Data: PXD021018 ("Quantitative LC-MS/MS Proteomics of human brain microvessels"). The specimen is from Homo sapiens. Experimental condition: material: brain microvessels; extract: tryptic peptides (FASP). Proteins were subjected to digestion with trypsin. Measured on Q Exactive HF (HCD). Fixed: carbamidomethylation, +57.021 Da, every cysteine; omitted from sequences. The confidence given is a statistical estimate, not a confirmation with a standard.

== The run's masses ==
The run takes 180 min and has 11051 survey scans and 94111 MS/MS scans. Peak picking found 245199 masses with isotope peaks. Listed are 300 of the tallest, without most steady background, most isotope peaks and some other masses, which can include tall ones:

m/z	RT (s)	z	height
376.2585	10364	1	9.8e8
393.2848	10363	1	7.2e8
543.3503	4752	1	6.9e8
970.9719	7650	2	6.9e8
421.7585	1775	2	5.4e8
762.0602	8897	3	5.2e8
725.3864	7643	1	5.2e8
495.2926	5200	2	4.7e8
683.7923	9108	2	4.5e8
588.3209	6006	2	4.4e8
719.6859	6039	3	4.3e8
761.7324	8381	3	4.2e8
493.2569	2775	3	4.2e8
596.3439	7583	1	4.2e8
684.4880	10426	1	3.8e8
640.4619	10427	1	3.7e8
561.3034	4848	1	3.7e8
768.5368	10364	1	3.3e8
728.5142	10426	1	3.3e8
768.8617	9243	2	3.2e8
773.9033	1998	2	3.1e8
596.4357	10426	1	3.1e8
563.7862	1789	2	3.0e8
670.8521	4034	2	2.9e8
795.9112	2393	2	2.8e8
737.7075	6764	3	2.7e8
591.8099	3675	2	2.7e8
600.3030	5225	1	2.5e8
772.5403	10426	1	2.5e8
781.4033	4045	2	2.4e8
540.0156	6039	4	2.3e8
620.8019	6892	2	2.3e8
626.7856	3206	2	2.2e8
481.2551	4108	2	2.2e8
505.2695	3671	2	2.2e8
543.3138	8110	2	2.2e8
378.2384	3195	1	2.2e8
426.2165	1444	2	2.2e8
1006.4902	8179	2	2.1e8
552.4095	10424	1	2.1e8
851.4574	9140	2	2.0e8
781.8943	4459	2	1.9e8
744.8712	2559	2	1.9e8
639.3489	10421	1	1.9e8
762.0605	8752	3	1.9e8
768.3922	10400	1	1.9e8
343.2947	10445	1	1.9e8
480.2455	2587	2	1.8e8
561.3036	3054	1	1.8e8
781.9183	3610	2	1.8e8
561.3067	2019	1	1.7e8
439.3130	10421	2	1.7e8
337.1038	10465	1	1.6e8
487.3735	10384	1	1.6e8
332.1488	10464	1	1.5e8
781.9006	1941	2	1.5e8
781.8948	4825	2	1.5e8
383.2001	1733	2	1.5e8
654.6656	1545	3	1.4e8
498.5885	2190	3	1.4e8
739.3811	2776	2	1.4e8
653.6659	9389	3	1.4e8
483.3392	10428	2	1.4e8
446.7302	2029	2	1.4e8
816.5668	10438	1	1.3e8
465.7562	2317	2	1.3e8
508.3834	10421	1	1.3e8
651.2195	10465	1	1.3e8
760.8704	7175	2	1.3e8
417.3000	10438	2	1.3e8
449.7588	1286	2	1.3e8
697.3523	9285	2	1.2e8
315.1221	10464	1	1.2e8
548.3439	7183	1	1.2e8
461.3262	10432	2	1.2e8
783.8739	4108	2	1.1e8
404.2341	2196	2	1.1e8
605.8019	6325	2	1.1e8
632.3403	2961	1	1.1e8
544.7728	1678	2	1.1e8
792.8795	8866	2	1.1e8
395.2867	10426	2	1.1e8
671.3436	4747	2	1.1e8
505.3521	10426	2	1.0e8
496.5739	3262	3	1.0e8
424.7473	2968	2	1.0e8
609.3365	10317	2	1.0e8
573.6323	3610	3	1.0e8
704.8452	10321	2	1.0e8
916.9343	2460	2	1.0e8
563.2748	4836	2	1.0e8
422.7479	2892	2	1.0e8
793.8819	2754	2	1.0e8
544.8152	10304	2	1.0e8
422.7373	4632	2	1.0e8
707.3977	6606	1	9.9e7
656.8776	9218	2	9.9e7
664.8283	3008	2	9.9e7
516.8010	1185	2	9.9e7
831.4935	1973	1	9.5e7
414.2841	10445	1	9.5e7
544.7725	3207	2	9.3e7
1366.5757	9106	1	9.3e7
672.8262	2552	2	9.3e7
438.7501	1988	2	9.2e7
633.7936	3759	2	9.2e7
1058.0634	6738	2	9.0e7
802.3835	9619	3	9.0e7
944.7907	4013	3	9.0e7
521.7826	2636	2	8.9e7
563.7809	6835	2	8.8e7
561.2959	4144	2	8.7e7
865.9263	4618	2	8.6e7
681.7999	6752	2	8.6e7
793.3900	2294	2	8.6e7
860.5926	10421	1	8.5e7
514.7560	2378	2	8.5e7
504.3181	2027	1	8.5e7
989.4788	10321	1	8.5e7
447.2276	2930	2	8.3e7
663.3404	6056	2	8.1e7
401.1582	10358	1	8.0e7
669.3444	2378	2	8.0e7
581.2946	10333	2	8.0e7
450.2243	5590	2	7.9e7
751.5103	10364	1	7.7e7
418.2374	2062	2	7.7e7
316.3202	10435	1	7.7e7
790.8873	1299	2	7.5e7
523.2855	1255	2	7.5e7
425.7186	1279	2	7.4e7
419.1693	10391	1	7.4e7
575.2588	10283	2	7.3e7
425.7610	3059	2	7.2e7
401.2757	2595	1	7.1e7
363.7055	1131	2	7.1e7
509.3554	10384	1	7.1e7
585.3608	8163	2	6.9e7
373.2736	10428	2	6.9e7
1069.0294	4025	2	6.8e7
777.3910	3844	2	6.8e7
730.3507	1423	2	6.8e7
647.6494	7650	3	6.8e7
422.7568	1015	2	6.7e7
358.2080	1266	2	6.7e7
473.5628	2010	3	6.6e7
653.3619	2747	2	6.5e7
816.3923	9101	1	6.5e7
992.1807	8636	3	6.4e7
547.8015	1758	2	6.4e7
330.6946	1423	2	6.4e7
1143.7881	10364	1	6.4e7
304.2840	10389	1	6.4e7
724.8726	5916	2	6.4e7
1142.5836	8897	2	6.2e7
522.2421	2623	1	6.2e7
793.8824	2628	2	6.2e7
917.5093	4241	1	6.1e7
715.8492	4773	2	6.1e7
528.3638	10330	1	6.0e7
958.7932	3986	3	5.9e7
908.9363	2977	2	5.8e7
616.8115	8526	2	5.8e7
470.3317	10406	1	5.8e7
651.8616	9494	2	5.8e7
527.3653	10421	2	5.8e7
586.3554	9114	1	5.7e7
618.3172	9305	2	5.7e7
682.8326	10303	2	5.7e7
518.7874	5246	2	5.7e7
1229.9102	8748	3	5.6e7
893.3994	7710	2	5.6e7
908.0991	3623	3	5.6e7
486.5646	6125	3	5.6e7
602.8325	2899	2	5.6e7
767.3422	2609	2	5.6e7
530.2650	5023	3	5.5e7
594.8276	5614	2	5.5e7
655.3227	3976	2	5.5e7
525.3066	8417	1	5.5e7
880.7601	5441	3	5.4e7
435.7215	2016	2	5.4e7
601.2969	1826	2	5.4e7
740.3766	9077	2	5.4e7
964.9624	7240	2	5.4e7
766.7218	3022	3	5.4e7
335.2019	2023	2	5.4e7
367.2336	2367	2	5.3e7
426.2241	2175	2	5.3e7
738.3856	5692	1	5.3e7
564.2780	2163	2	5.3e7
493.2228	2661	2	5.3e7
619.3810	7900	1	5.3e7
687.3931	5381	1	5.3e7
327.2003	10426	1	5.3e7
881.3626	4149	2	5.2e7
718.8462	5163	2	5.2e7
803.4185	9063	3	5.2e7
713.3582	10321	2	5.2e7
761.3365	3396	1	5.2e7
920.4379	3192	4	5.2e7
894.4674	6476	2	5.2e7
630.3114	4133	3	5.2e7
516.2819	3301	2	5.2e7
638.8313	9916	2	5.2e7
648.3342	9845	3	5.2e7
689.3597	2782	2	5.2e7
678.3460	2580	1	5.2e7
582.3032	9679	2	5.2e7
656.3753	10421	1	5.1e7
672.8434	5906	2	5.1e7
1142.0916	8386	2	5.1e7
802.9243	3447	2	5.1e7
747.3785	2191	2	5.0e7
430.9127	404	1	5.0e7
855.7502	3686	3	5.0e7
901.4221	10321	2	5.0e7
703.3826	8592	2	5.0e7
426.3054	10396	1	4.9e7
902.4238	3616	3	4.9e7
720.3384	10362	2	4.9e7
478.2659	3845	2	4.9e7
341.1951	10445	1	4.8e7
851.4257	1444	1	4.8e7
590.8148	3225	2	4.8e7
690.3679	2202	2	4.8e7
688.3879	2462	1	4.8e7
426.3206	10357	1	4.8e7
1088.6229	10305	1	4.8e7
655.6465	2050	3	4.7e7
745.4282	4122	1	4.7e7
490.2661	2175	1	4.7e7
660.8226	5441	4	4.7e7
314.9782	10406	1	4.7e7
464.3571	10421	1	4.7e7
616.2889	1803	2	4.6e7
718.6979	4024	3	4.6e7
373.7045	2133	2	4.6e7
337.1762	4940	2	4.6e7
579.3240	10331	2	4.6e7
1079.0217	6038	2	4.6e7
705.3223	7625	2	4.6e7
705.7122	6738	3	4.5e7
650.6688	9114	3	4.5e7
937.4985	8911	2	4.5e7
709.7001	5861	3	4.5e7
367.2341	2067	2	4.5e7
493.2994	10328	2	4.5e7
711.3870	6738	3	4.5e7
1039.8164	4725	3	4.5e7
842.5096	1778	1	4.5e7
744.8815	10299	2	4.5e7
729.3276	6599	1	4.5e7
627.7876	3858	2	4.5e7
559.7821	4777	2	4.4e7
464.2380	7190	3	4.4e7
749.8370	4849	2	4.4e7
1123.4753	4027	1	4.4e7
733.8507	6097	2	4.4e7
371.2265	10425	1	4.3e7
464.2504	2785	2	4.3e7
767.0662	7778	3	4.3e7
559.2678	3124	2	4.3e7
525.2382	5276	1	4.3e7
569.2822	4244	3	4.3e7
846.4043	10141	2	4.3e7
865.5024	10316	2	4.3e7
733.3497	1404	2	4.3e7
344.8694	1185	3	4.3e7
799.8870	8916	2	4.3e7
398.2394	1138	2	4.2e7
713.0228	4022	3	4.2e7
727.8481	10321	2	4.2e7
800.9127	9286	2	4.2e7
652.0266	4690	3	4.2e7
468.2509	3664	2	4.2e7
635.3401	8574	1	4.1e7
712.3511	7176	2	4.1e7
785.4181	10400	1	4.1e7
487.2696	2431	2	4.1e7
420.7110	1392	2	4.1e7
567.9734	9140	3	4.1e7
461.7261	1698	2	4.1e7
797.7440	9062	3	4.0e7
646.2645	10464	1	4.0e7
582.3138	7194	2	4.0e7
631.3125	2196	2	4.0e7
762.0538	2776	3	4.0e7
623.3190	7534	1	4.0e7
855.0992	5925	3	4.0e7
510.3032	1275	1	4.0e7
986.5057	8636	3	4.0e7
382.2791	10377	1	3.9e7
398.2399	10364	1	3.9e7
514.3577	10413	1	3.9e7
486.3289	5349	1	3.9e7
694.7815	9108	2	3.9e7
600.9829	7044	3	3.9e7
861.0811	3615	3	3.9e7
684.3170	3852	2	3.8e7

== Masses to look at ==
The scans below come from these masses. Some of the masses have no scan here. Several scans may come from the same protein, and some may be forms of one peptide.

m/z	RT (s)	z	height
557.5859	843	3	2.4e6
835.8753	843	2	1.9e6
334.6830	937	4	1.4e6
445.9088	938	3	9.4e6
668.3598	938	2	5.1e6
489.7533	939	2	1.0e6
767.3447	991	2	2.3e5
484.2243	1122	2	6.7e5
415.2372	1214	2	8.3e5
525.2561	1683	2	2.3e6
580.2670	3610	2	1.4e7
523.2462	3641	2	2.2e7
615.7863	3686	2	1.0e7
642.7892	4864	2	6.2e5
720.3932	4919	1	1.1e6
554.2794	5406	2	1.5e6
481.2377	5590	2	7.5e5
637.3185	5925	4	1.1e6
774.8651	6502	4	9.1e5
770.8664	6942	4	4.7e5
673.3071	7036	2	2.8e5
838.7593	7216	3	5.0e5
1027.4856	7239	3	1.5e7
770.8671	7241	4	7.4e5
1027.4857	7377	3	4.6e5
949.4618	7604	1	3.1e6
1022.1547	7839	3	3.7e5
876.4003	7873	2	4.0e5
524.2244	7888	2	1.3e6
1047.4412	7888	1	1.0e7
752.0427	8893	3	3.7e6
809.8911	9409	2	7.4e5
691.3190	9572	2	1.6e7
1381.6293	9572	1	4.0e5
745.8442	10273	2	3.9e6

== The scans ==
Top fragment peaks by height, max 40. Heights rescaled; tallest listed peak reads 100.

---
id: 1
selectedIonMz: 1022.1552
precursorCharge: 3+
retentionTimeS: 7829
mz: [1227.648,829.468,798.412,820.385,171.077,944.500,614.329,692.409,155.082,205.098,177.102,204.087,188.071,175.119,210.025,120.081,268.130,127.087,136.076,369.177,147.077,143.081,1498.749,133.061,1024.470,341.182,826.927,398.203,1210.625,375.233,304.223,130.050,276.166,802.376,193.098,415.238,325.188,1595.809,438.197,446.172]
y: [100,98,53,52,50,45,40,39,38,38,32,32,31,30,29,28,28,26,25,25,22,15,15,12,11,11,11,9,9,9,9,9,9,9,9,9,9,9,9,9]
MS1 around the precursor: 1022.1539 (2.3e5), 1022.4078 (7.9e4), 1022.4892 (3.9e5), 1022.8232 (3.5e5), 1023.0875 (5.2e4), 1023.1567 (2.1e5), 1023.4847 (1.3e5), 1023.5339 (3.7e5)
First choice: GFP[+15.9949]GPP[+15.9949]GPDGLPGSM[+15.9949]GPP[+15.9949]GTPSVDHGFLVTR
P(correct): 15%
Next best: GFP[+15.9949]GP[+15.9949]PGPDGLP[+15.9949]GSMGPP[+15.9949]GTPSVDHGFLVTR, 15%
These differ only in where the modification sits.
Protein: Collagen alpha-1(IV) chain (COL4A1, P02462), if the peptide is right
Fragment assignments (best match):
immonium F	120.081
int. GP-CO	127.087
int. P[+15.9949]G-CO	143.081
int. GP	155.082
int. P[+15.9949]G	171.077
y1	175.119
a2	177.102
b2	205.098
int. P[+15.9949]GP	268.130
y2	276.166
int. GLPG	325.188
int. PP[+15.9949]GT	369.177
y3	375.233
y7²⁺	415.238
int. P[+15.9949]GPP[+15.9949]G	438.197
int. PGSM[+15.9949]G	446.172
y11²⁺	614.329
y6	692.409
y15²⁺	798.412
y16²⁺	826.927
y7	829.468
y8	944.500
b11	1024.470
y11-NH3	1210.625
y11	1227.648
y14	1498.749
y15	1595.809

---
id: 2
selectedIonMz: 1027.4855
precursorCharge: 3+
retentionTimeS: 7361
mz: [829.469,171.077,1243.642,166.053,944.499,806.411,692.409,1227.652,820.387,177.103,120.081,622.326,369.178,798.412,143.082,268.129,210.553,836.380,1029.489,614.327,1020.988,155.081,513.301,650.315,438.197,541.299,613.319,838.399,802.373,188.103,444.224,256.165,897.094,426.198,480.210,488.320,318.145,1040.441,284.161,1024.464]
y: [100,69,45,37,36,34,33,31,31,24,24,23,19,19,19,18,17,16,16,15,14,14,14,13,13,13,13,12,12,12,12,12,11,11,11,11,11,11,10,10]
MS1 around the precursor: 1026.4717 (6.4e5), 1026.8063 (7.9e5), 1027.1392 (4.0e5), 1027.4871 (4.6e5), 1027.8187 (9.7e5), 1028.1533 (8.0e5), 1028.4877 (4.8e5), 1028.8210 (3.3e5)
First choice: no reliable match

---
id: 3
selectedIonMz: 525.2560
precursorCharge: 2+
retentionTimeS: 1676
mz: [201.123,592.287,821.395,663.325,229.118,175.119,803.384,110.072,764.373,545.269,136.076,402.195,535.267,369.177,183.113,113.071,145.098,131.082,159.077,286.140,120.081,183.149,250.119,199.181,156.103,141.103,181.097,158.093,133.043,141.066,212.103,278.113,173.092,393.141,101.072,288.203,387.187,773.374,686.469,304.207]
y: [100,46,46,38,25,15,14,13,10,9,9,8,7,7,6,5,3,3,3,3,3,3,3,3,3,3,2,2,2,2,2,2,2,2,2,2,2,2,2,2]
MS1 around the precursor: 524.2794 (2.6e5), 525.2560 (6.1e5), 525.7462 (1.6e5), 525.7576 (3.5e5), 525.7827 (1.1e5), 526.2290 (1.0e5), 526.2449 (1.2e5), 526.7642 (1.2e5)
First choice: DLGTAGSCLR
P(correct): 99%
Next best: -
Protein: Collagen alpha-1(IV) chain (COL4A1, P02462) (or a close relative)
Fragment assignments:
int. GT-CO	131.082
immonium C(cam)	133.043
int. GT-H2O	141.066
int. TA-CO	145.098
y1-NH3	158.093
int. GT	159.077
int. TA	173.092
y1	175.119
a2	201.123
b2	229.118
b3	286.140
y2	288.203
b4-H2O	369.177
b4	387.187
y8-H2O²⁺	402.195
y4	535.267
y5	592.287
y6	663.325
y7	764.373
y8-H2O	803.384
y8	821.395

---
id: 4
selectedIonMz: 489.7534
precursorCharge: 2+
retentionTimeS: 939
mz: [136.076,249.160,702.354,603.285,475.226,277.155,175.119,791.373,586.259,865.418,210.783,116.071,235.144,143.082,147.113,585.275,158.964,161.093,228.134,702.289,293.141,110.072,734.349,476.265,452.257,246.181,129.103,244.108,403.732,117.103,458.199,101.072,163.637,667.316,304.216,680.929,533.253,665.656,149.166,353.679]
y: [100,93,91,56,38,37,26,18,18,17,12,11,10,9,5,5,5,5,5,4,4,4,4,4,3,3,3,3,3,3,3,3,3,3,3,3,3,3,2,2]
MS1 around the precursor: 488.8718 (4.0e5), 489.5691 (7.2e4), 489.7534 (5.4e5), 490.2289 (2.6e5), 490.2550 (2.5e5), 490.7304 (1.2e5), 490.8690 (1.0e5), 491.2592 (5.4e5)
First choice: LYVQGNER
P(correct): 99%
Next best: -
Protein: Collagen alpha-1(IV) chain (COL4A1, P02462)
Fragment assignments:
immonium Q	101.072
immonium Y	136.076
y1	175.119
int. VQ	228.134
a2	249.160
b2	277.155
y5-H2O²⁺	293.141
y4-NH3	458.199
y4	475.226
y5-H2O	585.275
y5-NH3	586.259
y5	603.285
y6	702.354
y7	865.418

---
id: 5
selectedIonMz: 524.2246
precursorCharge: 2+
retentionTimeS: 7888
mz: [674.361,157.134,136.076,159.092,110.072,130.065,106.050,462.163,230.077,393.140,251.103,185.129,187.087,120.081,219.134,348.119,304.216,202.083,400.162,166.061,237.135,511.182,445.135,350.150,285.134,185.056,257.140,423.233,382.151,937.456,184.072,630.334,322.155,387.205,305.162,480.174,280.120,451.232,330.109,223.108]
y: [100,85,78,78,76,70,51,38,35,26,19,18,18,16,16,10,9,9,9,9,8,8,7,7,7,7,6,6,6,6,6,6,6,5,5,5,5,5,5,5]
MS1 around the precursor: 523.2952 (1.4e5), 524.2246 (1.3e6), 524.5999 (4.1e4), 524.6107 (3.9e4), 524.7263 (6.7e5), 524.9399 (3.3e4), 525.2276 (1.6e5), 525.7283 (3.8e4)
First choice: NDYSYWLS
P(correct): 98%
Next best: -
Protein: Collagen alpha-1(IV) chain (COL4A1, P02462) (or a close relative)
Fragment assignments:
y1	106.050
immonium Y	136.076
immonium W	159.092
a2	202.083
y2	219.134
b2	230.077
y3-H2O	387.205
b3	393.140
b4-H2O	462.163
b4	480.174

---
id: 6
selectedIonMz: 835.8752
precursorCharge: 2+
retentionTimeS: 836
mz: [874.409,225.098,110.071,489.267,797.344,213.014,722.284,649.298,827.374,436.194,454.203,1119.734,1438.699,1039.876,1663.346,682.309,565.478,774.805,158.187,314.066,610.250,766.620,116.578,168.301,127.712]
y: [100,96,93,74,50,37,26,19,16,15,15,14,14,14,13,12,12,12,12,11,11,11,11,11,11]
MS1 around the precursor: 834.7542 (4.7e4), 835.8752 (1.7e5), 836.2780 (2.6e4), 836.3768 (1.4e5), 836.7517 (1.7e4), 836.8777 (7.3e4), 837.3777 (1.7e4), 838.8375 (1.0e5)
First choice: HSQTIDDPQCPSGTK
P(correct): 90%
Next best: -
Protein: Collagen alpha-1(IV) chain (COL4A1, P02462)
Fragment assignments:
immonium H	110.071
b2	225.098
b4-H2O	436.194
b4	454.203
y5	489.267
y6	649.298
b6	682.309
b7	797.344
y8	874.409

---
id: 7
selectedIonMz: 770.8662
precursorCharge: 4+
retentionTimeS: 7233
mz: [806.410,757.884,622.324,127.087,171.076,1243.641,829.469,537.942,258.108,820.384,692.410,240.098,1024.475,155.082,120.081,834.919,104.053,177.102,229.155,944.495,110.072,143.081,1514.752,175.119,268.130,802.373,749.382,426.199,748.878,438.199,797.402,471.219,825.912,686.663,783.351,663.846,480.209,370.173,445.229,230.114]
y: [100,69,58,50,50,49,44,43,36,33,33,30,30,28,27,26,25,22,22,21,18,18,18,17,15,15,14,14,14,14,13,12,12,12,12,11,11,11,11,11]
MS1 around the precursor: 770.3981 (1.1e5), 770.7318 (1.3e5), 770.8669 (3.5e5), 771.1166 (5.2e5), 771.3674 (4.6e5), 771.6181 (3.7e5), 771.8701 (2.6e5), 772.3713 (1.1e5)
First choice: GFP[+15.9949]GPP[+15.9949]GPDGLP[+15.9949]GSMGPP[+15.9949]GTP[+15.9949]SVDHGFLVTR
P(correct): 30%
Next best: -
Protein: Collagen alpha-1(IV) chain (COL4A1, P02462), if the peptide is right
Fragment assignments:
immonium M	104.053
immonium H	110.072
immonium F	120.081
int. GP-CO	127.087
int. P[+15.9949]G-CO	143.081
int. GP	155.082
int. P[+15.9949]G	171.076
y1	175.119
a2	177.102
int. P[+15.9949]GS-H2O	240.098
int. P[+15.9949]GS	258.108
int. P[+15.9949]GP	268.130
int. P[+15.9949]GPP[+15.9949]G	438.199
int. PP[+15.9949]GPD	480.209
y15³⁺	537.942
y11²⁺	622.324
y12-H2O²⁺	663.846
y6	692.410
y14-H2O²⁺	748.878
y14-H2O²⁺ isotope	749.382
y14²⁺	757.884
y15-H2O²⁺	797.402
y15²⁺	806.410
y16-H2O²⁺	825.912
y7	829.469
y16²⁺	834.919
y8	944.495
b11	1024.475
y11	1243.641
y14	1514.752

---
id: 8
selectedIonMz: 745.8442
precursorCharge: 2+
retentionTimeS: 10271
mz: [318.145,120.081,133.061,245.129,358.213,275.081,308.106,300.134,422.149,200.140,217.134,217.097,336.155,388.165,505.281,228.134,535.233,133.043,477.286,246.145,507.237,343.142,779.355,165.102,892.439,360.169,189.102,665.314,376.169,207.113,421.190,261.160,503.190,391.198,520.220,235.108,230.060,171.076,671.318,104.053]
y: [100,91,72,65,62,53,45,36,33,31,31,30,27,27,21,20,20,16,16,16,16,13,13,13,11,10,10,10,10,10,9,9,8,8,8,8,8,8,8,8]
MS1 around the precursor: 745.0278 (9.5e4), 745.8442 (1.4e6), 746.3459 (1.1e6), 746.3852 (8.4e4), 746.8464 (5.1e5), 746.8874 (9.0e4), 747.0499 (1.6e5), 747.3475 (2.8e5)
First choice: FSTMPFLFCNIN
P(correct): 85%
Next best: -
Protein: Collagen alpha-1(IV) chain (COL4A1, P02462)
Fragment assignments:
immonium M	104.053
immonium F	120.081
immonium C(cam)	133.043
y1	133.061
a2	207.113
b2-H2O	217.097
y2-H2O	228.134
b2	235.108
y2	246.145
b3-H2O	318.145
b3	336.155
int. PFL	358.213
int. MPF	376.169
int. CNI	388.165
int. LFC	421.190
int. FCN	422.149
y4-NH3	503.190
int. PFLF	505.281
y4	520.220
int. LFCN	535.233
int. PFLFC	665.314
int. PFLFCN	779.355

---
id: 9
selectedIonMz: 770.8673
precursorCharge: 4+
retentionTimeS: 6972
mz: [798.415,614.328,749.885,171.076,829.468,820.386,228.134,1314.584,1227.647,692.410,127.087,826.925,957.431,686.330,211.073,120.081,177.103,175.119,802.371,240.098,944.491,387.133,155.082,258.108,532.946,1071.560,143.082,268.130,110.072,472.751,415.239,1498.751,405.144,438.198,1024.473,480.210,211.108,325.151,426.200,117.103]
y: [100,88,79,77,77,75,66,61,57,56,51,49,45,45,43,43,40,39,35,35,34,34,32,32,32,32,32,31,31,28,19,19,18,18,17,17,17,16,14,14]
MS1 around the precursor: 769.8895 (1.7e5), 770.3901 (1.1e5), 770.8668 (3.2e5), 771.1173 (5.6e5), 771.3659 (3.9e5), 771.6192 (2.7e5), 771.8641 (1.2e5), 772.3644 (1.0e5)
First choice: GFP[+15.9949]GPP[+15.9949]GPDGLP[+15.9949]GSM[+15.9949]GPP[+15.9949]GTPSVDHGFLVTR
P(correct): 30%
Next best: -
Protein: Collagen alpha-1(IV) chain (COL4A1, P02462), if the peptide is right
Fragment assignments:
immonium H	110.072
immonium F	120.081
int. GP-CO	127.087
int. P[+15.9949]G-CO	143.082
int. GP	155.082
int. P[+15.9949]G	171.076
y1	175.119
a2	177.103
int. PP[+15.9949]	211.108
int. P[+15.9949]GS-H2O	240.098
int. P[+15.9949]GS	258.108
int. P[+15.9949]GP	268.130
int. GPP[+15.9949]G	325.151
int. P[+15.9949]GSM[+15.9949]	405.144
y7²⁺	415.239
int. P[+15.9949]GPP[+15.9949]G	438.198
y8²⁺	472.751
int. PP[+15.9949]GPD	480.210
y11²⁺	614.328
y20³⁺	686.330
y6	692.410
y14²⁺	749.885
y15²⁺	798.415
y16²⁺	826.925
y7	829.468
y8	944.491
b11	1024.473
y11	1227.647
y14	1498.751

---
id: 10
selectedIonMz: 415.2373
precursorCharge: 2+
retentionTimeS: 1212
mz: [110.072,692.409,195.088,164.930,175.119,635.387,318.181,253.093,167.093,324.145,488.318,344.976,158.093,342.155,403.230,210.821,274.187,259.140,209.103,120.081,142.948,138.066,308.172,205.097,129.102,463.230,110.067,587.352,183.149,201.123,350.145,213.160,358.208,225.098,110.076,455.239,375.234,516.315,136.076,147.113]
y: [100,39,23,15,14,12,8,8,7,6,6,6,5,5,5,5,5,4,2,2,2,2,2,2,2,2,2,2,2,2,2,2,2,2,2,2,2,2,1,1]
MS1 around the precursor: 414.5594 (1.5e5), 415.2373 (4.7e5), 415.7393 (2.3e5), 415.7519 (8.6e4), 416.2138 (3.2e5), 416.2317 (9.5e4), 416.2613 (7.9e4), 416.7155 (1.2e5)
First choice: HGFLVTR
P(correct): 99%
Next best: -
Protein: Collagen alpha-1(IV) chain (COL4A1, P02462)
Fragment assignments:
immonium H	110.072
immonium F	120.081
y1-NH3	158.093
a2	167.093
y1	175.119
b2	195.088
int. VT	201.123
int. GF	205.097
int. LV	213.160
y2-NH3	259.140
int. GFL	318.181
b3-H2O	324.145
b3	342.155
y3-NH3	358.208
y3	375.234
b4	455.239
y4	488.318
y5	635.387
y6	692.409

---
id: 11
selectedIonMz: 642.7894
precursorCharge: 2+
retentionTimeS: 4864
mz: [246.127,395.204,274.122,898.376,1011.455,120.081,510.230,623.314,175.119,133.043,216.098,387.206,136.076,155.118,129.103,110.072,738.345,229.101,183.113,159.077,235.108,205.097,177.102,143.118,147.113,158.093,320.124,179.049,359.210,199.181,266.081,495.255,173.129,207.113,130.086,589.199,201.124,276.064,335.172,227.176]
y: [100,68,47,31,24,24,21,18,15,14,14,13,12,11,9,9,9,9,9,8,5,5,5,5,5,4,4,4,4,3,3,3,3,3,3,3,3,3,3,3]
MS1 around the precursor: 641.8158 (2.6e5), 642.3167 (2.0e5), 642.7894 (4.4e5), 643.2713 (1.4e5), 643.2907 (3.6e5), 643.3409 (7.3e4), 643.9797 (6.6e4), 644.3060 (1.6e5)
First choice: CLICDIDGYR
P(correct): 99%
Next best: -
Protein: Collagen alpha-1(IV) chain (COL4A1, P02462)
Fragment assignments:
a1	133.043
immonium Y	136.076
y1-NH3	158.093
y1	175.119
int. LI-CO	199.181
int. LI	227.176
a2	246.127
b2	274.122
int. CD	276.064
a3	359.210
b3	387.206
y3	395.204
y4	510.230
y5	623.314
y6	738.345
y7	898.376
y8	1011.455

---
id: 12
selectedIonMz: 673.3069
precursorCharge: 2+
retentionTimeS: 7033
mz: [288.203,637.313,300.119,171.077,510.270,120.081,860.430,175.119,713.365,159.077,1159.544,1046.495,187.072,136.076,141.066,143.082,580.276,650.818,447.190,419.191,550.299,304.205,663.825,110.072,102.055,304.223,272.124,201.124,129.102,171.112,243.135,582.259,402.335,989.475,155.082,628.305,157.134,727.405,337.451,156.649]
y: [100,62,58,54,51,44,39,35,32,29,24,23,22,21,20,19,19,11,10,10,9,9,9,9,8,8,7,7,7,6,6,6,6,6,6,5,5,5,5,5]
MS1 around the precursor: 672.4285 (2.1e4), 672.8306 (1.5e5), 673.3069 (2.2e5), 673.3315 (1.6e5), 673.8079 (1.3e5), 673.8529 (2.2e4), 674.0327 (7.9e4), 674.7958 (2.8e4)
First choice: GEP[+15.9949]GEFYFDLR
P(correct): 90%
Next best: -
Protein: Collagen alpha-1(IV) chain (COL4A1, P02462)
Fragment assignments:
immonium E	102.055
immonium F	120.081
immonium Y	136.076
int. P[+15.9949]G-CO	143.082
a2	159.077
int. P[+15.9949]G	171.077
y1	175.119
b2	187.072
a3	272.124
y2	288.203
b3	300.119
int. P[+15.9949]GEF	447.190
y4	550.299
y9²⁺	580.276
y5	713.365
y6	860.430
y7	989.475
y8	1046.495
y9	1159.544

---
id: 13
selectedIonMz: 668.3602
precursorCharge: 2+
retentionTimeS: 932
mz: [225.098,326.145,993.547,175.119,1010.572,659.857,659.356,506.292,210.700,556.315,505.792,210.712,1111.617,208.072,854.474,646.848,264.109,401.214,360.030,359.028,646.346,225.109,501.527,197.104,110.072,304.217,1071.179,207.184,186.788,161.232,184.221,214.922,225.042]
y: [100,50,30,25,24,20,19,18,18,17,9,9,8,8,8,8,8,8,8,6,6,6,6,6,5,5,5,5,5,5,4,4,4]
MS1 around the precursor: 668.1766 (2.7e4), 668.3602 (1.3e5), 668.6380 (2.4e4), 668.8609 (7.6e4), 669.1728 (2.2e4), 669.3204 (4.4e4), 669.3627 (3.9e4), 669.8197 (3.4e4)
First choice: SHTPVSLGRPER
P(correct): 75%
Next best: -
Protein: Tubulointerstitial nephritis antigen-like (TINAGL1, Q9GZM7), if the peptide is right
Fragment assignments:
immonium H	110.072
y1	175.119
a2	197.104
b2	225.098
b3	326.145
y3	401.214
y9²⁺	505.792
y10²⁺	556.315
parent-H2O²⁺	659.356
parent-H2O²⁺ isotope	659.857
y9-NH3	993.547
y9	1010.572
y10	1111.617

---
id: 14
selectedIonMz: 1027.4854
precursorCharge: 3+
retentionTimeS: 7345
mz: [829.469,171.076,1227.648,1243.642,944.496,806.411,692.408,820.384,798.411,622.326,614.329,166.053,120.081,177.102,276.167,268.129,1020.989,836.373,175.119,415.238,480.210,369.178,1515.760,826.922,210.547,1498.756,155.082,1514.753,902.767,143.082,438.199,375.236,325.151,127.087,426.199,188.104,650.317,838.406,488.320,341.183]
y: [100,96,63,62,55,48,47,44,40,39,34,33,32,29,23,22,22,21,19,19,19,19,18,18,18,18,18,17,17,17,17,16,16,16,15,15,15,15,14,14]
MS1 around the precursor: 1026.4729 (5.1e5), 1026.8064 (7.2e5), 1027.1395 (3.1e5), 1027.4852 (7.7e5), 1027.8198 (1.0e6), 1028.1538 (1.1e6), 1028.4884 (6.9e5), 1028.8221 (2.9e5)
First choice: GFP[+15.9949]GP[+15.9949]P[+15.9949]GPDGLPGSM[+15.9949]GPPGTP[+15.9949]SVDHGFLVTR
P(correct): 10%
Next best: GFP[+15.9949]GPP[+15.9949]GP[+15.9949]DGLPGSM[+15.9949]GPPGTP[+15.9949]SVDHGFLVTR, 10%; GFP[+15.9949]GP[+15.9949]PGP[+15.9949]DGLP[+15.9949]GSMGPPGTP[+15.9949]SVDHGFLVTR, 5%; GFP[+15.9949]GP[+15.9949]PGP[+15.9949]DGLPGSM[+15.9949]GPP[+15.9949]GTPSVDHGFLVTR, 5%
These differ only in where the modification sits.
Protein: Collagen alpha-1(IV) chain (COL4A1, P02462), if the peptide is right
Fragment assignments (best match):
immonium F	120.081
int. GP-CO	127.087
int. P[+15.9949]G-CO	143.082
int. GP	155.082
int. P[+15.9949]G	171.076
y1	175.119
a2	177.102
int. P[+15.9949]GP	268.129
y2	276.167
int. PGTP[+15.9949]	369.178
y3	375.236
y7²⁺	415.238
y4	488.320
y11²⁺	622.326
y6	692.408
y15²⁺	798.411
y16²⁺	826.922
y7	829.469
y8	944.496
y20²⁺	1020.989
y11	1243.642
y14	1498.756

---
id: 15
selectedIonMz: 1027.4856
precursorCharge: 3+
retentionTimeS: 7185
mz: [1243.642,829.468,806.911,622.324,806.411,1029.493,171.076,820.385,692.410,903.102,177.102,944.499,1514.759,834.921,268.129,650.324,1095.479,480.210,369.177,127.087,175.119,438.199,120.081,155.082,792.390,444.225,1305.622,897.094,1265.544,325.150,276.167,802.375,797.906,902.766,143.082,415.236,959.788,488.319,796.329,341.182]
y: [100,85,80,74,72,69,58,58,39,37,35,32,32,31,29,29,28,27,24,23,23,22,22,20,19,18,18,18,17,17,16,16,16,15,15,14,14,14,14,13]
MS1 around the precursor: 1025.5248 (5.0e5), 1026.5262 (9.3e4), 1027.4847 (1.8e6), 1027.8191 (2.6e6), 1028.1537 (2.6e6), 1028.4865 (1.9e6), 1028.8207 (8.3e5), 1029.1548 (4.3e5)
First choice: unidentified

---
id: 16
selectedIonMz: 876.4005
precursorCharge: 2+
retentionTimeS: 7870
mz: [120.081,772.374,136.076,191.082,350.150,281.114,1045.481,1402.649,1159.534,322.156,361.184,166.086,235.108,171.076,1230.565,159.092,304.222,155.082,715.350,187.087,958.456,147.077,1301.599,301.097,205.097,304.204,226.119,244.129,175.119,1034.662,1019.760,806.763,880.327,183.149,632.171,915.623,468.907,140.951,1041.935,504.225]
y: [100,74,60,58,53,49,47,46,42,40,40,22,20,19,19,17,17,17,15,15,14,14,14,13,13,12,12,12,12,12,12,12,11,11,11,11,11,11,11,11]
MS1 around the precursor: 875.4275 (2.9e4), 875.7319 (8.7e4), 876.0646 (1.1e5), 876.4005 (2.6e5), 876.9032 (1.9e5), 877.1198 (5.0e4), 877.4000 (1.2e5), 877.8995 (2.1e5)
First choice: YWTAANSWGPAWGER
P(correct): 99%
Next best: -
Protein: Tubulointerstitial nephritis antigen-like (TINAGL1, Q9GZM7)
Fragment assignments:
immonium Y	136.076
int. GP	155.082
immonium W	159.092
y1	175.119
int. GPA	226.119
int. TAA	244.129
a2	322.156
b2	350.150
y3	361.184
b4-H2O	504.225
y6	715.350
y7	772.374
y8	958.456
y9	1045.481
y10	1159.534
y11	1230.565
y12	1301.599
y13	1402.649

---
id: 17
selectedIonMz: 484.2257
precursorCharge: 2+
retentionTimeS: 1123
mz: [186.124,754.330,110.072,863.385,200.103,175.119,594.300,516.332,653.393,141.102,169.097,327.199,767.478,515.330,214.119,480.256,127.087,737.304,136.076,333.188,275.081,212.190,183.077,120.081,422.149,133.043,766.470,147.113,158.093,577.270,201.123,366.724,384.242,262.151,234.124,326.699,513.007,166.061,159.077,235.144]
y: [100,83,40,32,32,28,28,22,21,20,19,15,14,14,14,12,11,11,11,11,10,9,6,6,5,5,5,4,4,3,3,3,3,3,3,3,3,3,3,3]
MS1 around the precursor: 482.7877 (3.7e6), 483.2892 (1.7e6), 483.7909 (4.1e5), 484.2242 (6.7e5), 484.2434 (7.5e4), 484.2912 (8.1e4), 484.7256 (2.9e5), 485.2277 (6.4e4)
First choice: NVCNFASR
P(correct): 99%
Next best: -
Protein: Collagen alpha-1(IV) chain (COL4A1, P02462) (or a close relative)
Fragment assignments:
immonium F	120.081
immonium C(cam)	133.043
y1-NH3	158.093
int. AS	159.077
y1	175.119
a2	186.124
b2	214.119
y2	262.151
int. CN	275.081
y3	333.188
int. CNF	422.149
y4	480.256
y5-NH3	577.270
y5	594.300
y6-NH3	737.304
y6	754.330

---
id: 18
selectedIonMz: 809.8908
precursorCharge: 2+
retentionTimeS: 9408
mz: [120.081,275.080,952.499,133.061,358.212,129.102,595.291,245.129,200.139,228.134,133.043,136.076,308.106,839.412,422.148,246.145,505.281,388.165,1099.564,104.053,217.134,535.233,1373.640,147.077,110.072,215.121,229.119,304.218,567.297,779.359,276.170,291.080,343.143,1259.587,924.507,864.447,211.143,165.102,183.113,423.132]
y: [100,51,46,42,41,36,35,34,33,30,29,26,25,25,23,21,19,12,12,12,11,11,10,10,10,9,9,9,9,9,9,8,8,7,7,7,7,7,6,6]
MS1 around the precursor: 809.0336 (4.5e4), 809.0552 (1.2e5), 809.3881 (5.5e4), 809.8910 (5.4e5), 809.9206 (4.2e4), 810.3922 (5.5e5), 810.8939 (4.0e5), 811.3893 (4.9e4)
First choice: KFSTMPFLFCNIN
P(correct): 99%
Next best: -
Protein: Collagen alpha-1(IV) chain (COL4A1, P02462)
Fragment assignments:
immonium M	104.053
immonium F	120.081
immonium C(cam)	133.043
y1	133.061
y2-H2O	228.134
y2-NH3	229.119
y2	246.145
b2	276.170
int. PFL	358.212
int. CNI	388.165
int. FCN	422.148
int. PFLF	505.281
int. LFCN	535.233
a5	567.297
b5	595.291
int. PFLFCN	779.359
b7	839.412
a8	924.507
b8	952.499
b9	1099.564
b10	1259.587
b11	1373.640

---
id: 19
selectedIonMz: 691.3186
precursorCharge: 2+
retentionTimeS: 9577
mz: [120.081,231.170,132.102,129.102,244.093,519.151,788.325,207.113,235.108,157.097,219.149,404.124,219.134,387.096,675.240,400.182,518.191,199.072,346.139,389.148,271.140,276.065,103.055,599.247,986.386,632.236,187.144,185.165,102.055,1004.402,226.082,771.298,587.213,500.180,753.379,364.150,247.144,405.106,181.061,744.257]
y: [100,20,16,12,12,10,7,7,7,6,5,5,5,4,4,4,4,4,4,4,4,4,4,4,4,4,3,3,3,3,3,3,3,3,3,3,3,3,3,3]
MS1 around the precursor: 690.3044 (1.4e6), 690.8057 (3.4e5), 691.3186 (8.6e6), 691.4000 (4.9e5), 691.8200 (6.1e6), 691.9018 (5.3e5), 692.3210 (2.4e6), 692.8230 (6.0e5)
First choice: GVNECDIESFVL
P(correct): 99%
Next best: -
Protein: Tubulointerstitial nephritis antigen-like (TINAGL1, Q9GZM7)
Fragment assignments:
immonium E	102.055
immonium F	120.081
a2	129.102
y1	132.102
b2	157.097
int. SF-CO	207.113
int. FV-CO	219.149
int. NE-H2O	226.082
y2	231.170
int. SF	235.108
int. NE	244.093
int. FV	247.144
b3	271.140
int. CD	276.065
int. ESF-H2O	346.139
int. ESF	364.150
int. ECD-H2O	387.096
int. CDI	389.148
b4	400.182
int. NEC	404.124
int. ECD	405.106
int. ECDI	518.191
int. NECD	519.151
b6	675.240
b7-NH3	771.298
b7	788.325
b9-H2O	986.386
b9	1004.402

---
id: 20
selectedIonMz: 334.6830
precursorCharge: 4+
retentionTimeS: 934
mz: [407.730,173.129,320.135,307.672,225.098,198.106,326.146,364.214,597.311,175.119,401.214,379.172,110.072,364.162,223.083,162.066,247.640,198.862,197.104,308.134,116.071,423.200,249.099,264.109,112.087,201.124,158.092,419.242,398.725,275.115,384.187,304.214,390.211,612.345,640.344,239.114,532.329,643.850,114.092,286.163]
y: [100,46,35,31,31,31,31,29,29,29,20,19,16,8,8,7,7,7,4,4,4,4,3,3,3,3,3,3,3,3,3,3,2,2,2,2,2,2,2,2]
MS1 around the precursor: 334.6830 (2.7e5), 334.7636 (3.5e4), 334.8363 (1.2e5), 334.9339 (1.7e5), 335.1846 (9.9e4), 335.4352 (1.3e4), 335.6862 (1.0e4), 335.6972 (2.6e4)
First choice: SHTPVSLGRPER
P(correct): 99%
Next best: -
Protein: Tubulointerstitial nephritis antigen-like (TINAGL1, Q9GZM7)
Fragment assignments:
immonium H	110.072
immonium R-NH3	112.087
y1-NH3	158.092
int. SL-CO	173.129
y1	175.119
a2	197.104
int. SL	201.124
b2	225.098
int. HT	239.114
y5²⁺	307.672
b3-H2O	308.134
b3	326.146
y6²⁺	364.214
y3-NH3	384.187
y7-H2O²⁺	398.725
y3	401.214
y7²⁺	407.730
b4	423.200
y5-NH3	597.311

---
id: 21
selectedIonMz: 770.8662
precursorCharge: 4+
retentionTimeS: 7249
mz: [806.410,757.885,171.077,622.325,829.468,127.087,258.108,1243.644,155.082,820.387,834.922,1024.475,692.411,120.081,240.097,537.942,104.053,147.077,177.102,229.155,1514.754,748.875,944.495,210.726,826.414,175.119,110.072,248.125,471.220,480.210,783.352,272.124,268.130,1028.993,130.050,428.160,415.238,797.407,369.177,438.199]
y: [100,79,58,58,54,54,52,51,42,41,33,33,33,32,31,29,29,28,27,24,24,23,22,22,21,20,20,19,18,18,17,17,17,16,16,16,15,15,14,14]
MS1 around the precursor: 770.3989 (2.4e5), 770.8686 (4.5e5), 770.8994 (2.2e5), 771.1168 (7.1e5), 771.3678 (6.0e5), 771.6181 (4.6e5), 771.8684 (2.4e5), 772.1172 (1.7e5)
First choice: GFP[+15.9949]GPP[+15.9949]GPDGLP[+15.9949]GSMGPP[+15.9949]GTP[+15.9949]SVDHGFLVTR
P(correct): 30%
Next best: -
Protein: Collagen alpha-1(IV) chain (COL4A1, P02462), if the peptide is right
Fragment assignments:
immonium M	104.053
immonium H	110.072
immonium F	120.081
int. GP-CO	127.087
int. GP	155.082
int. P[+15.9949]G	171.077
y1	175.119
a2	177.102
int. P[+15.9949]GS-H2O	240.097
int. P[+15.9949]GS	258.108
int. P[+15.9949]GP	268.130
int. P[+15.9949]GT	272.124
int. PP[+15.9949]GT	369.177
y7²⁺	415.238
int. P[+15.9949]GPP[+15.9949]G	438.199
int. PP[+15.9949]GPD	480.210
y15³⁺	537.942
y11²⁺	622.325
y6	692.411
y14-H2O²⁺	748.875
y14²⁺	757.885
y15-H2O²⁺	797.407
y15²⁺	806.410
y16-NH3²⁺	826.414
y7	829.468
y16²⁺	834.922
y8	944.495
b11	1024.475
y20²⁺	1028.993
y11	1243.644
y14	1514.754

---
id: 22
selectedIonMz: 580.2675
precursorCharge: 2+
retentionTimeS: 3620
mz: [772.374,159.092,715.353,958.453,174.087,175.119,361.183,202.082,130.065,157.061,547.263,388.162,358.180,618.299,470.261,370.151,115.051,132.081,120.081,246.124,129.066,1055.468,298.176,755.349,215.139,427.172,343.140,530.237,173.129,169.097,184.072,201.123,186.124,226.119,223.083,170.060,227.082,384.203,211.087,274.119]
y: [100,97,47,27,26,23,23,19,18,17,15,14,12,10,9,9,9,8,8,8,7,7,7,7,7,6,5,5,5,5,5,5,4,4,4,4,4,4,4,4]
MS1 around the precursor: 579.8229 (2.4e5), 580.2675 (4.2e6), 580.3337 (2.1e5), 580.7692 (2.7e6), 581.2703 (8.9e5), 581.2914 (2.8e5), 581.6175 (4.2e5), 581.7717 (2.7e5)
Compared with scan 16, the neutral mass is about 592.27 Da lighter. Recurring here: scan 16's y1, y3, y6, y7 and y8.
First choice: NSWGPAWGER
P(correct): 99%
Next best: -
Protein: Tubulointerstitial nephritis antigen-like (TINAGL1, Q9GZM7)
Fragment assignments:
immonium W	159.092
int. PA	169.097
a2	174.087
y1	175.119
b2-H2O	184.072
b2	202.082
int. GPA	226.119
int. SW-CO	246.124
int. SW	274.119
y6²⁺	358.180
y3	361.183
b3-H2O	370.151
b3	388.162
b4-H2O	427.172
y4-NH3	530.237
y4	547.263
y5	618.299
y6	715.353
y7-NH3	755.349
y7	772.374
y8	958.453

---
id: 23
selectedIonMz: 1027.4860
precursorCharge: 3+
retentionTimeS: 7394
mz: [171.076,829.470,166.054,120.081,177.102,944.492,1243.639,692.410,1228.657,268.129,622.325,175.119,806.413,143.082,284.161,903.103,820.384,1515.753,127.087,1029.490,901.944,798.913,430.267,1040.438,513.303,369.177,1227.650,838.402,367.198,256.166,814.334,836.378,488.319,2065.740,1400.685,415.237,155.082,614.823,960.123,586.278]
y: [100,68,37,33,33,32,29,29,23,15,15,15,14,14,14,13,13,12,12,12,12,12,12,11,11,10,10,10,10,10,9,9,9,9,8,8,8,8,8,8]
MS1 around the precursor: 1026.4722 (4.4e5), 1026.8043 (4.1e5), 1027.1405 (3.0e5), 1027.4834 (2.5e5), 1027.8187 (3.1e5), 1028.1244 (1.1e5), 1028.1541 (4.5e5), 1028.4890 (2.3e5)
First choice: GFP[+15.9949]GP[+15.9949]PGPDGLPGSM[+15.9949]GPP[+15.9949]GTP[+15.9949]SVDHGFLVTR
P(correct): 10%
Next best: GFP[+15.9949]GPP[+15.9949]GPDGLPGSM[+15.9949]GP[+15.9949]PGTP[+15.9949]SVDHGFLVTR, 10%; GFP[+15.9949]GPPGPDGLP[+15.9949]GSM[+15.9949]GP[+15.9949]PGTP[+15.9949]SVDHGFLVTR, 10%; GFP[+15.9949]GP[+15.9949]P[+15.9949]GPDGLPGSMGP[+15.9949]PGTP[+15.9949]SVDHGFLVTR, 5%
These differ only in where the modification sits.
Protein: Collagen alpha-1(IV) chain (COL4A1, P02462), if the peptide is right
Fragment assignments (best match):
immonium F	120.081
y1	175.119
a2	177.102
int. GP[+15.9949]P	268.129
int. PP[+15.9949]GT	369.177
y7²⁺	415.237
y4	488.319
y11²⁺	622.325
y6	692.410
y15²⁺	806.413
y7	829.470
y8	944.492
y11	1243.639

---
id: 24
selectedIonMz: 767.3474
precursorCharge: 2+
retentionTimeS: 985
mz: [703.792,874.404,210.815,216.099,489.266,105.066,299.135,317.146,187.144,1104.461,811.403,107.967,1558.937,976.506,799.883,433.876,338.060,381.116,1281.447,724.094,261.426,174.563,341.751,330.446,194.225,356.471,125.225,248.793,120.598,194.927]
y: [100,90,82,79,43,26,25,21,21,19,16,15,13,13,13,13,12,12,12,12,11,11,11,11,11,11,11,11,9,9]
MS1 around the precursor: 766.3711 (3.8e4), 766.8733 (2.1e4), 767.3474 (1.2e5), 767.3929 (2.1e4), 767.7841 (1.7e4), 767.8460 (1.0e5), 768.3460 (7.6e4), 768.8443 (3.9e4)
Compared with scan 6, the neutral mass is about 137.06 Da lighter. Recurring here: scan 6's y5 and y8. Moved by the same mass: that scan's b4 to 317.146 (b3 here).
First choice: SQTIDDPQCPSGTK
P(correct): 90%
Next best: -
Protein: Collagen alpha-1(IV) chain (COL4A1, P02462)
Fragment assignments:
b2	216.099
b3-H2O	299.135
b3	317.146
y5	489.266
y8	874.404
y10	1104.461

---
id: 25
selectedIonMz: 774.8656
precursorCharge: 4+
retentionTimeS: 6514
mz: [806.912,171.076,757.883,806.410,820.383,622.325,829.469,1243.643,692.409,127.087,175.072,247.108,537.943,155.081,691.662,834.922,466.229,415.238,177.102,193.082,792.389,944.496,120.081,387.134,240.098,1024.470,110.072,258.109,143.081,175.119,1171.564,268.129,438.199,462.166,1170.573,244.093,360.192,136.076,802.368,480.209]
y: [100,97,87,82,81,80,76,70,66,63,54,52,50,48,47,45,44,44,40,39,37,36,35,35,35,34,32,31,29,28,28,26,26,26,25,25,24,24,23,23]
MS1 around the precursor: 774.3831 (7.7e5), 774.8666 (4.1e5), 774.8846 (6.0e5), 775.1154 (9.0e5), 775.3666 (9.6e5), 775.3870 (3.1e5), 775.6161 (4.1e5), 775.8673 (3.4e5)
First choice: no reliable match

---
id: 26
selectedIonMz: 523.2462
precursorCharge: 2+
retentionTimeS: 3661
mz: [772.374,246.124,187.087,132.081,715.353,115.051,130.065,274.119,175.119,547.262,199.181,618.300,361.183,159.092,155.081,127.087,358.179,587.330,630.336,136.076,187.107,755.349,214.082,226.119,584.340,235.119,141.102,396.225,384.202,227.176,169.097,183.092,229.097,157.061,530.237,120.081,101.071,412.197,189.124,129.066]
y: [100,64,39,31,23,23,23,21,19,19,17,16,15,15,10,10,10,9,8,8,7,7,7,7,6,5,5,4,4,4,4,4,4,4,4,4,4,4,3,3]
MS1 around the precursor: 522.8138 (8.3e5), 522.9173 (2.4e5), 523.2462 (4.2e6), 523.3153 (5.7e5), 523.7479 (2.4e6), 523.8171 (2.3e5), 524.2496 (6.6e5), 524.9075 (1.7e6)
Against scan 22, the neutral mass is about 114.04 Da lighter. Recurring here: that scan's y1, y3, y4, y5, y6, y6²⁺ and y7. Shifted by that mass: that scan's b3 to 274.119 (b2 here).
First choice: SWGPAWGER
P(correct): 99%
Next best: -
Protein: Tubulointerstitial nephritis antigen-like (TINAGL1, Q9GZM7)
Fragment assignments:
int. GP-CO	127.087
int. PA-CO	141.102
int. GP	155.081
immonium W	159.092
int. PA	169.097
y1	175.119
int. GPA	226.119
a2	246.124
b2	274.119
y6²⁺	358.179
y3	361.183
int. WGPA	412.197
y4-NH3	530.237
y4	547.262
y5	618.300
y6	715.353
y7-NH3	755.349
y7	772.374

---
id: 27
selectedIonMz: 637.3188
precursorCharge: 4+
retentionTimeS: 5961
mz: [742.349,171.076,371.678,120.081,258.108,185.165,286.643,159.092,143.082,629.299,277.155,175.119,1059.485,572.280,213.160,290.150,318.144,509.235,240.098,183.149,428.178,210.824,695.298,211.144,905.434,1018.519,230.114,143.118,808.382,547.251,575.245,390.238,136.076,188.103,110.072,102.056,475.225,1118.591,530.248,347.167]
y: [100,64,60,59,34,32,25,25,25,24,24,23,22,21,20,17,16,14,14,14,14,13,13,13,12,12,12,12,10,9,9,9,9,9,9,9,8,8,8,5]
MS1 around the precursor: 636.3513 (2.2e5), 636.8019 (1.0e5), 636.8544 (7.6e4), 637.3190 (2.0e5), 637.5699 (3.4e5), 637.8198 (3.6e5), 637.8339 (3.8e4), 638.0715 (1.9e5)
First choice: IVPLP[+15.9949]GPP[+15.9949]GAEGLP[+15.9949]GSP[+15.9949]GFP[+15.9949]GPQGDR
P(correct): 30%
Next best: -
Protein: Collagen alpha-1(IV) chain (COL4A1, P02462), if the peptide is right
Fragment assignments:
immonium E	102.056
immonium F	120.081
int. P[+15.9949]G-CO	143.082
int. P[+15.9949]G	171.076
y1	175.119
int. PL-CO	183.149
a2	185.165
int. PL	211.144
b2	213.160
int. GAE-H2O	240.098
int. GAE	258.108
y5²⁺	286.643
y2	290.150
int. P[+15.9949]GF	318.144
y3	347.167
y7²⁺	371.678
int. P[+15.9949]GAEG	428.178
y4	475.225
int. P[+15.9949]GPP[+15.9949]GA	509.235
y10²⁺	530.248
y5	572.280
int. P[+15.9949]GSP[+15.9949]GF	575.245
y6	629.299
y7	742.349
y16²⁺	808.382
y10	1059.485

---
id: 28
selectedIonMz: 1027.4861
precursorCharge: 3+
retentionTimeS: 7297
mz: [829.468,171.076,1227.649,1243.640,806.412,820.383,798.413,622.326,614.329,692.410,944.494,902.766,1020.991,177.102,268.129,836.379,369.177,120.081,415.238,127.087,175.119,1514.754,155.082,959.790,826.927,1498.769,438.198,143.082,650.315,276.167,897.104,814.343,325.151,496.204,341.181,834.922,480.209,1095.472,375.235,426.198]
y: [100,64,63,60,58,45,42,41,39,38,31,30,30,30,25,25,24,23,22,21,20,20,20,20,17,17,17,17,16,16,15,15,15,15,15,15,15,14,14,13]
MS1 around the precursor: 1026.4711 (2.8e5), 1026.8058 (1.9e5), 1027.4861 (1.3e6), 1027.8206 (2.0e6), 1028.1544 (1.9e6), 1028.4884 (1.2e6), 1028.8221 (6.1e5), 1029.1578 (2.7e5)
First choice: GFP[+15.9949]GPP[+15.9949]GP[+15.9949]DGLP[+15.9949]GSMGPP[+15.9949]GTPSVDHGFLVTR
P(correct): 30%
Next best: -
Protein: Collagen alpha-1(IV) chain (COL4A1, P02462), if the peptide is right
Fragment assignments:
immonium F	120.081
int. GP-CO	127.087
int. P[+15.9949]G-CO	143.082
int. GP	155.082
int. P[+15.9949]G	171.076
y1	175.119
a2	177.102
int. P[+15.9949]GP	268.129
y2	276.167
int. GPP[+15.9949]G	325.151
int. GLP[+15.9949]G	341.181
int. PP[+15.9949]GT	369.177
y3	375.235
y7²⁺	415.238
int. P[+15.9949]GPP[+15.9949]G	438.198
int. PP[+15.9949]GP[+15.9949]D	496.204
y11²⁺	614.329
y6	692.410
y15²⁺	798.413
y16²⁺	826.927
y7	829.468
y8	944.494
y20²⁺	1020.991
y11	1227.649
y14	1498.769

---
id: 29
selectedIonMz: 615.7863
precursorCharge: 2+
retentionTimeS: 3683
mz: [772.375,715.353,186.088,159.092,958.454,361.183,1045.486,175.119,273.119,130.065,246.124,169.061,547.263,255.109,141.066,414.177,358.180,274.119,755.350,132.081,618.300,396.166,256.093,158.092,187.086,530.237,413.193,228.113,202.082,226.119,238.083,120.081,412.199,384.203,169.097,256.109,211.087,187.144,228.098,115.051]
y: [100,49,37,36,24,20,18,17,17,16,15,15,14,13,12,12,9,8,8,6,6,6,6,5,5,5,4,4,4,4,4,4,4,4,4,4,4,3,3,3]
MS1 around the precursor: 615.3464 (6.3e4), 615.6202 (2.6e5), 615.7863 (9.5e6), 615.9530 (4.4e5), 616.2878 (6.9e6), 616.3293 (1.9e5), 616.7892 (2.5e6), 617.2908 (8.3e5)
Against scan 22, the neutral mass is about 71.04 Da heavier. Recurring here: that scan's y1, y3, y4, y5, y6, y6²⁺, y7 and y8. Shifted by that mass: scan 22's b2 to 273.119 (b3 here).
First choice: ANSWGPAWGER
P(correct): 99%
Next best: -
Protein: Tubulointerstitial nephritis antigen-like (TINAGL1, Q9GZM7)
Fragment assignments:
a2	158.092
immonium W	159.092
b2-NH3	169.061
int. PA	169.097
y1	175.119
b2	186.088
int. NS	202.082
int. GPA	226.119
int. SW-CO	246.124
b3-H2O	255.109
b3-NH3	256.093
int. SW-H2O	256.109
b3	273.119
int. SW	274.119
y6²⁺	358.180
y3	361.183
int. WGPA	412.199
y4-NH3	530.237
y4	547.263
y5	618.300
y6	715.353
y7-NH3	755.350
y7	772.375
y8	958.454
y9	1045.486

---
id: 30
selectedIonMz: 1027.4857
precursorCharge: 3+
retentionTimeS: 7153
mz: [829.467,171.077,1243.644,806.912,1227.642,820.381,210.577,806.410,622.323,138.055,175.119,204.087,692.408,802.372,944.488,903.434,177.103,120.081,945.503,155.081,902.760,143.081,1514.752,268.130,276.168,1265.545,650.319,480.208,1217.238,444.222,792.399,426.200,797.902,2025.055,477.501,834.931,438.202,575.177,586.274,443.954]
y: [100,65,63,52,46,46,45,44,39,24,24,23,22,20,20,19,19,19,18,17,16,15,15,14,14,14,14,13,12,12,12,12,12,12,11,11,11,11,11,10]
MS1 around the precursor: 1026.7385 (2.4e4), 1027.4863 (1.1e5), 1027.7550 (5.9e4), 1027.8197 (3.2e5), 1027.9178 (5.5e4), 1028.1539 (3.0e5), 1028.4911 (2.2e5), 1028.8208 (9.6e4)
First choice: GFP[+15.9949]GPP[+15.9949]GPDGLPGSM[+15.9949]GPP[+15.9949]GTP[+15.9949]SVDHGFLVTR
P(correct): 10%
Next best: GFP[+15.9949]GPPGPDGLP[+15.9949]GSM[+15.9949]GPP[+15.9949]GTP[+15.9949]SVDHGFLVTR, 10%; GFP[+15.9949]GP[+15.9949]P[+15.9949]GPDGLPGSMGPP[+15.9949]GTP[+15.9949]SVDHGFLVTR, 5%; GFP[+15.9949]GP[+15.9949]PGPDGLP[+15.9949]GSMGPP[+15.9949]GTP[+15.9949]SVDHGFLVTR, 5%
These differ only in where the modification sits.
Protein: Collagen alpha-1(IV) chain (COL4A1, P02462), if the peptide is right
Fragment assignments (best match):
immonium F	120.081
int. P[+15.9949]G-CO	143.081
int. GP	155.081
int. P[+15.9949]G	171.077
y1	175.119
a2	177.103
int. P[+15.9949]GP	268.130
y2	276.168
int. P[+15.9949]GPP[+15.9949]G	438.202
int. PP[+15.9949]GPD	480.208
y11²⁺	622.323
y6	692.408
y15-NH3²⁺	797.902
y15²⁺	806.410
y15²⁺ isotope	806.912
y7	829.467
y16²⁺	834.931
y8	944.488
y11	1243.644
y14	1514.752

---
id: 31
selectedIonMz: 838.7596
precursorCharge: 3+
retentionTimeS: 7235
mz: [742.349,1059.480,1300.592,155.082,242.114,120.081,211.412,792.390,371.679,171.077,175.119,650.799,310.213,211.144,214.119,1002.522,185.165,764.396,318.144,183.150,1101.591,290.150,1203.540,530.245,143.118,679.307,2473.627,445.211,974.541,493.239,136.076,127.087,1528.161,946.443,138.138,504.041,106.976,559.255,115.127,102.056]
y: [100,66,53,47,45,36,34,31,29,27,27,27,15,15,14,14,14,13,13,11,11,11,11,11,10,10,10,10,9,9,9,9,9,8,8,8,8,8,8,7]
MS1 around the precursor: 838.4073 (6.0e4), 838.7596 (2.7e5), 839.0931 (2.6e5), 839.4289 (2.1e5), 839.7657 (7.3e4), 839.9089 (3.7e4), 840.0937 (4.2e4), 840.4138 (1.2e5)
First choice: IVPLP[+15.9949]GPPGAEGLPGSP[+15.9949]GFP[+15.9949]GPQGDR
P(correct): 15%
Next best: IVPLPGPP[+15.9949]GAEGLPGSP[+15.9949]GFP[+15.9949]GPQGDR, 15%
These differ only in where the modification sits.
Protein: Collagen alpha-1(IV) chain (COL4A1, P02462), if the peptide is right
Fragment assignments (best match):
immonium E	102.056
immonium F	120.081
int. GP-CO	127.087
int. GP	155.082
int. P[+15.9949]G	171.077
y1	175.119
int. PL-CO	183.150
a2	185.165
int. PL	211.144
int. PGS	242.114
b3	310.213
int. P[+15.9949]GF	318.144
y7²⁺	371.679
y8²⁺	445.211
int. P[+15.9949]GPPGA	493.239
y10²⁺	530.245
int. PGSP[+15.9949]GF	559.255
y13²⁺	650.799
y7	742.349
y9	946.443
y10	1059.480
b12	1101.591
y12	1203.540
y13	1300.592

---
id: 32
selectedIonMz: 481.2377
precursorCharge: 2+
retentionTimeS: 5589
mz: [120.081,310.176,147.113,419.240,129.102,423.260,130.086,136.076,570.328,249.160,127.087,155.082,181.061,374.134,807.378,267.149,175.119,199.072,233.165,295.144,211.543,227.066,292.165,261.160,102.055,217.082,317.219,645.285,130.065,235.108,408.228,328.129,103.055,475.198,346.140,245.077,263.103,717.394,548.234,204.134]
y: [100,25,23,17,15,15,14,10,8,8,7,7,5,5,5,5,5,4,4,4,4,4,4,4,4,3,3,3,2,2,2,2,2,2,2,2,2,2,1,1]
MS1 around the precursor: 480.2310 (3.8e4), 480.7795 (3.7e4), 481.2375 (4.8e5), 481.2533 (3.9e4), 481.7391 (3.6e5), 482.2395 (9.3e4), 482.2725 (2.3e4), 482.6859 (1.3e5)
First choice: EDFFLYK
P(correct): 99%
Next best: -
Protein: Tubulointerstitial nephritis antigen-like (TINAGL1, Q9GZM7)
Fragment assignments:
a1	102.055
immonium F	120.081
y1-H2O	129.102
y1-NH3	130.086
immonium Y	136.076
y1	147.113
a2	217.082
b2-H2O	227.066
int. FL-CO	233.165
int. DF-CO	235.108
b2	245.077
int. FL	261.160
int. DF	263.103
int. FF-CO	267.149
y2-H2O	292.165
int. FF	295.144
y2	310.176
b3-H2O	374.134
int. FFL	408.228
y3	423.260
y4	570.328
y5	717.394

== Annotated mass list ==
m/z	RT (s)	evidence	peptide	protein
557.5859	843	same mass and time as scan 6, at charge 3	HSQTIDDPQCPSGTK	COL4A1
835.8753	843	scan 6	HSQTIDDPQCPSGTK	COL4A1
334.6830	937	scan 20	SHTPVSLGRPER	TINAGL1
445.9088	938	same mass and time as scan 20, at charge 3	SHTPVSLGRPER	TINAGL1
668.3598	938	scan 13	SHTPVSLGRPER (uncertain)	TINAGL1, if the peptide is right
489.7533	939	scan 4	LYVQGNER	COL4A1
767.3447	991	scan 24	SQTIDDPQCPSGTK	COL4A1
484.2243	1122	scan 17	NVCNFASR	COL4A1 (or a close relative)
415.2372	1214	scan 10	HGFLVTR	COL4A1
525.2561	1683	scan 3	DLGTAGSCLR	COL4A1 (or a close relative)
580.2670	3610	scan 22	NSWGPAWGER	TINAGL1
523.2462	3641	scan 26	SWGPAWGER	TINAGL1
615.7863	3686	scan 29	ANSWGPAWGER	TINAGL1
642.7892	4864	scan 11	CLICDIDGYR	COL4A1
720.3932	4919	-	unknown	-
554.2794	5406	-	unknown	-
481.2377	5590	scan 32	EDFFLYK	TINAGL1
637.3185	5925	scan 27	IVPLP[+15.9949]GPP[+15.9949]GAEGLP[+15.9949]GSP[+15.9949]GFP[+15.9949]GPQGDR (only a guess)	COL4A1, if the peptide is right
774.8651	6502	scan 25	unknown	-
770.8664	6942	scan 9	GFP[+15.9949]GPP[+15.9949]GPDGLP[+15.9949]GSM[+15.9949]GPP[+15.9949]GTPSVDHGFLVTR (only a guess)	COL4A1, if the peptide is right
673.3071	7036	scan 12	GEP[+15.9949]GEFYFDLR	COL4A1
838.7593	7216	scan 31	IVPLP[+15.9949]GPPGAEGLPGSP[+15.9949]GFP[+15.9949]GPQGDR (only a guess)	COL4A1, if the peptide is right
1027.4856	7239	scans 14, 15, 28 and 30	GFP[+15.9949]GPP[+15.9949]GP[+15.9949]DGLP[+15.9949]GSMGPP[+15.9949]GTPSVDHGFLVTR (only a guess)	COL4A1, if the peptide is right
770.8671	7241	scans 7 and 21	GFP[+15.9949]GPP[+15.9949]GPDGLP[+15.9949]GSMGPP[+15.9949]GTP[+15.9949]SVDHGFLVTR (only a guess)	COL4A1, if the peptide is right
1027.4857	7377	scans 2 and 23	GFP[+15.9949]GP[+15.9949]PGPDGLPGSM[+15.9949]GPP[+15.9949]GTP[+15.9949]SVDHGFLVTR (only a guess)	COL4A1, if the peptide is right
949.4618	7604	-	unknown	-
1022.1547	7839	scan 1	GFP[+15.9949]GPP[+15.9949]GPDGLPGSM[+15.9949]GPP[+15.9949]GTPSVDHGFLVTR (only a guess)	COL4A1, if the peptide is right
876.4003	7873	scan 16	YWTAANSWGPAWGER	TINAGL1
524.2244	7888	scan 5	NDYSYWLS	COL4A1 (or a close relative)
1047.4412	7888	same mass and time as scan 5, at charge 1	NDYSYWLS	COL4A1 (or a close relative)
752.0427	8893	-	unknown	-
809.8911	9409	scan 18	KFSTMPFLFCNIN	COL4A1
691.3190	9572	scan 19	GVNECDIESFVL	TINAGL1
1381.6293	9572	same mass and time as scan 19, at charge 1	GVNECDIESFVL	TINAGL1
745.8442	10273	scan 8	FSTMPFLFCNIN	COL4A1

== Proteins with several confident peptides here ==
- Scans 3, 4, 5, 6, 8, 10, 11, 12, 17, 18 and 24: 11 peptides of Collagen alpha-1(IV) chain (COL4A1, P02462). These scans cover residues 467-476, 528-538, 1444-1465, 1474-1481 and 1486-1524 of its 1669 residues. 3 of the peptides could also come from a close relative. Scans 1, 7, 9, 14, 21, 23, 27, 28, 30 and 31 may belong here too.
- Scans 16, 19, 20, 22, 26, 29 and 32: 7 peptides of Tubulointerstitial nephritis antigen-like (TINAGL1, Q9GZM7). These scans cover residues 371-377, 382-393, 420-434 and 442-453 of its 467 residues. Scan 13 may belong here too.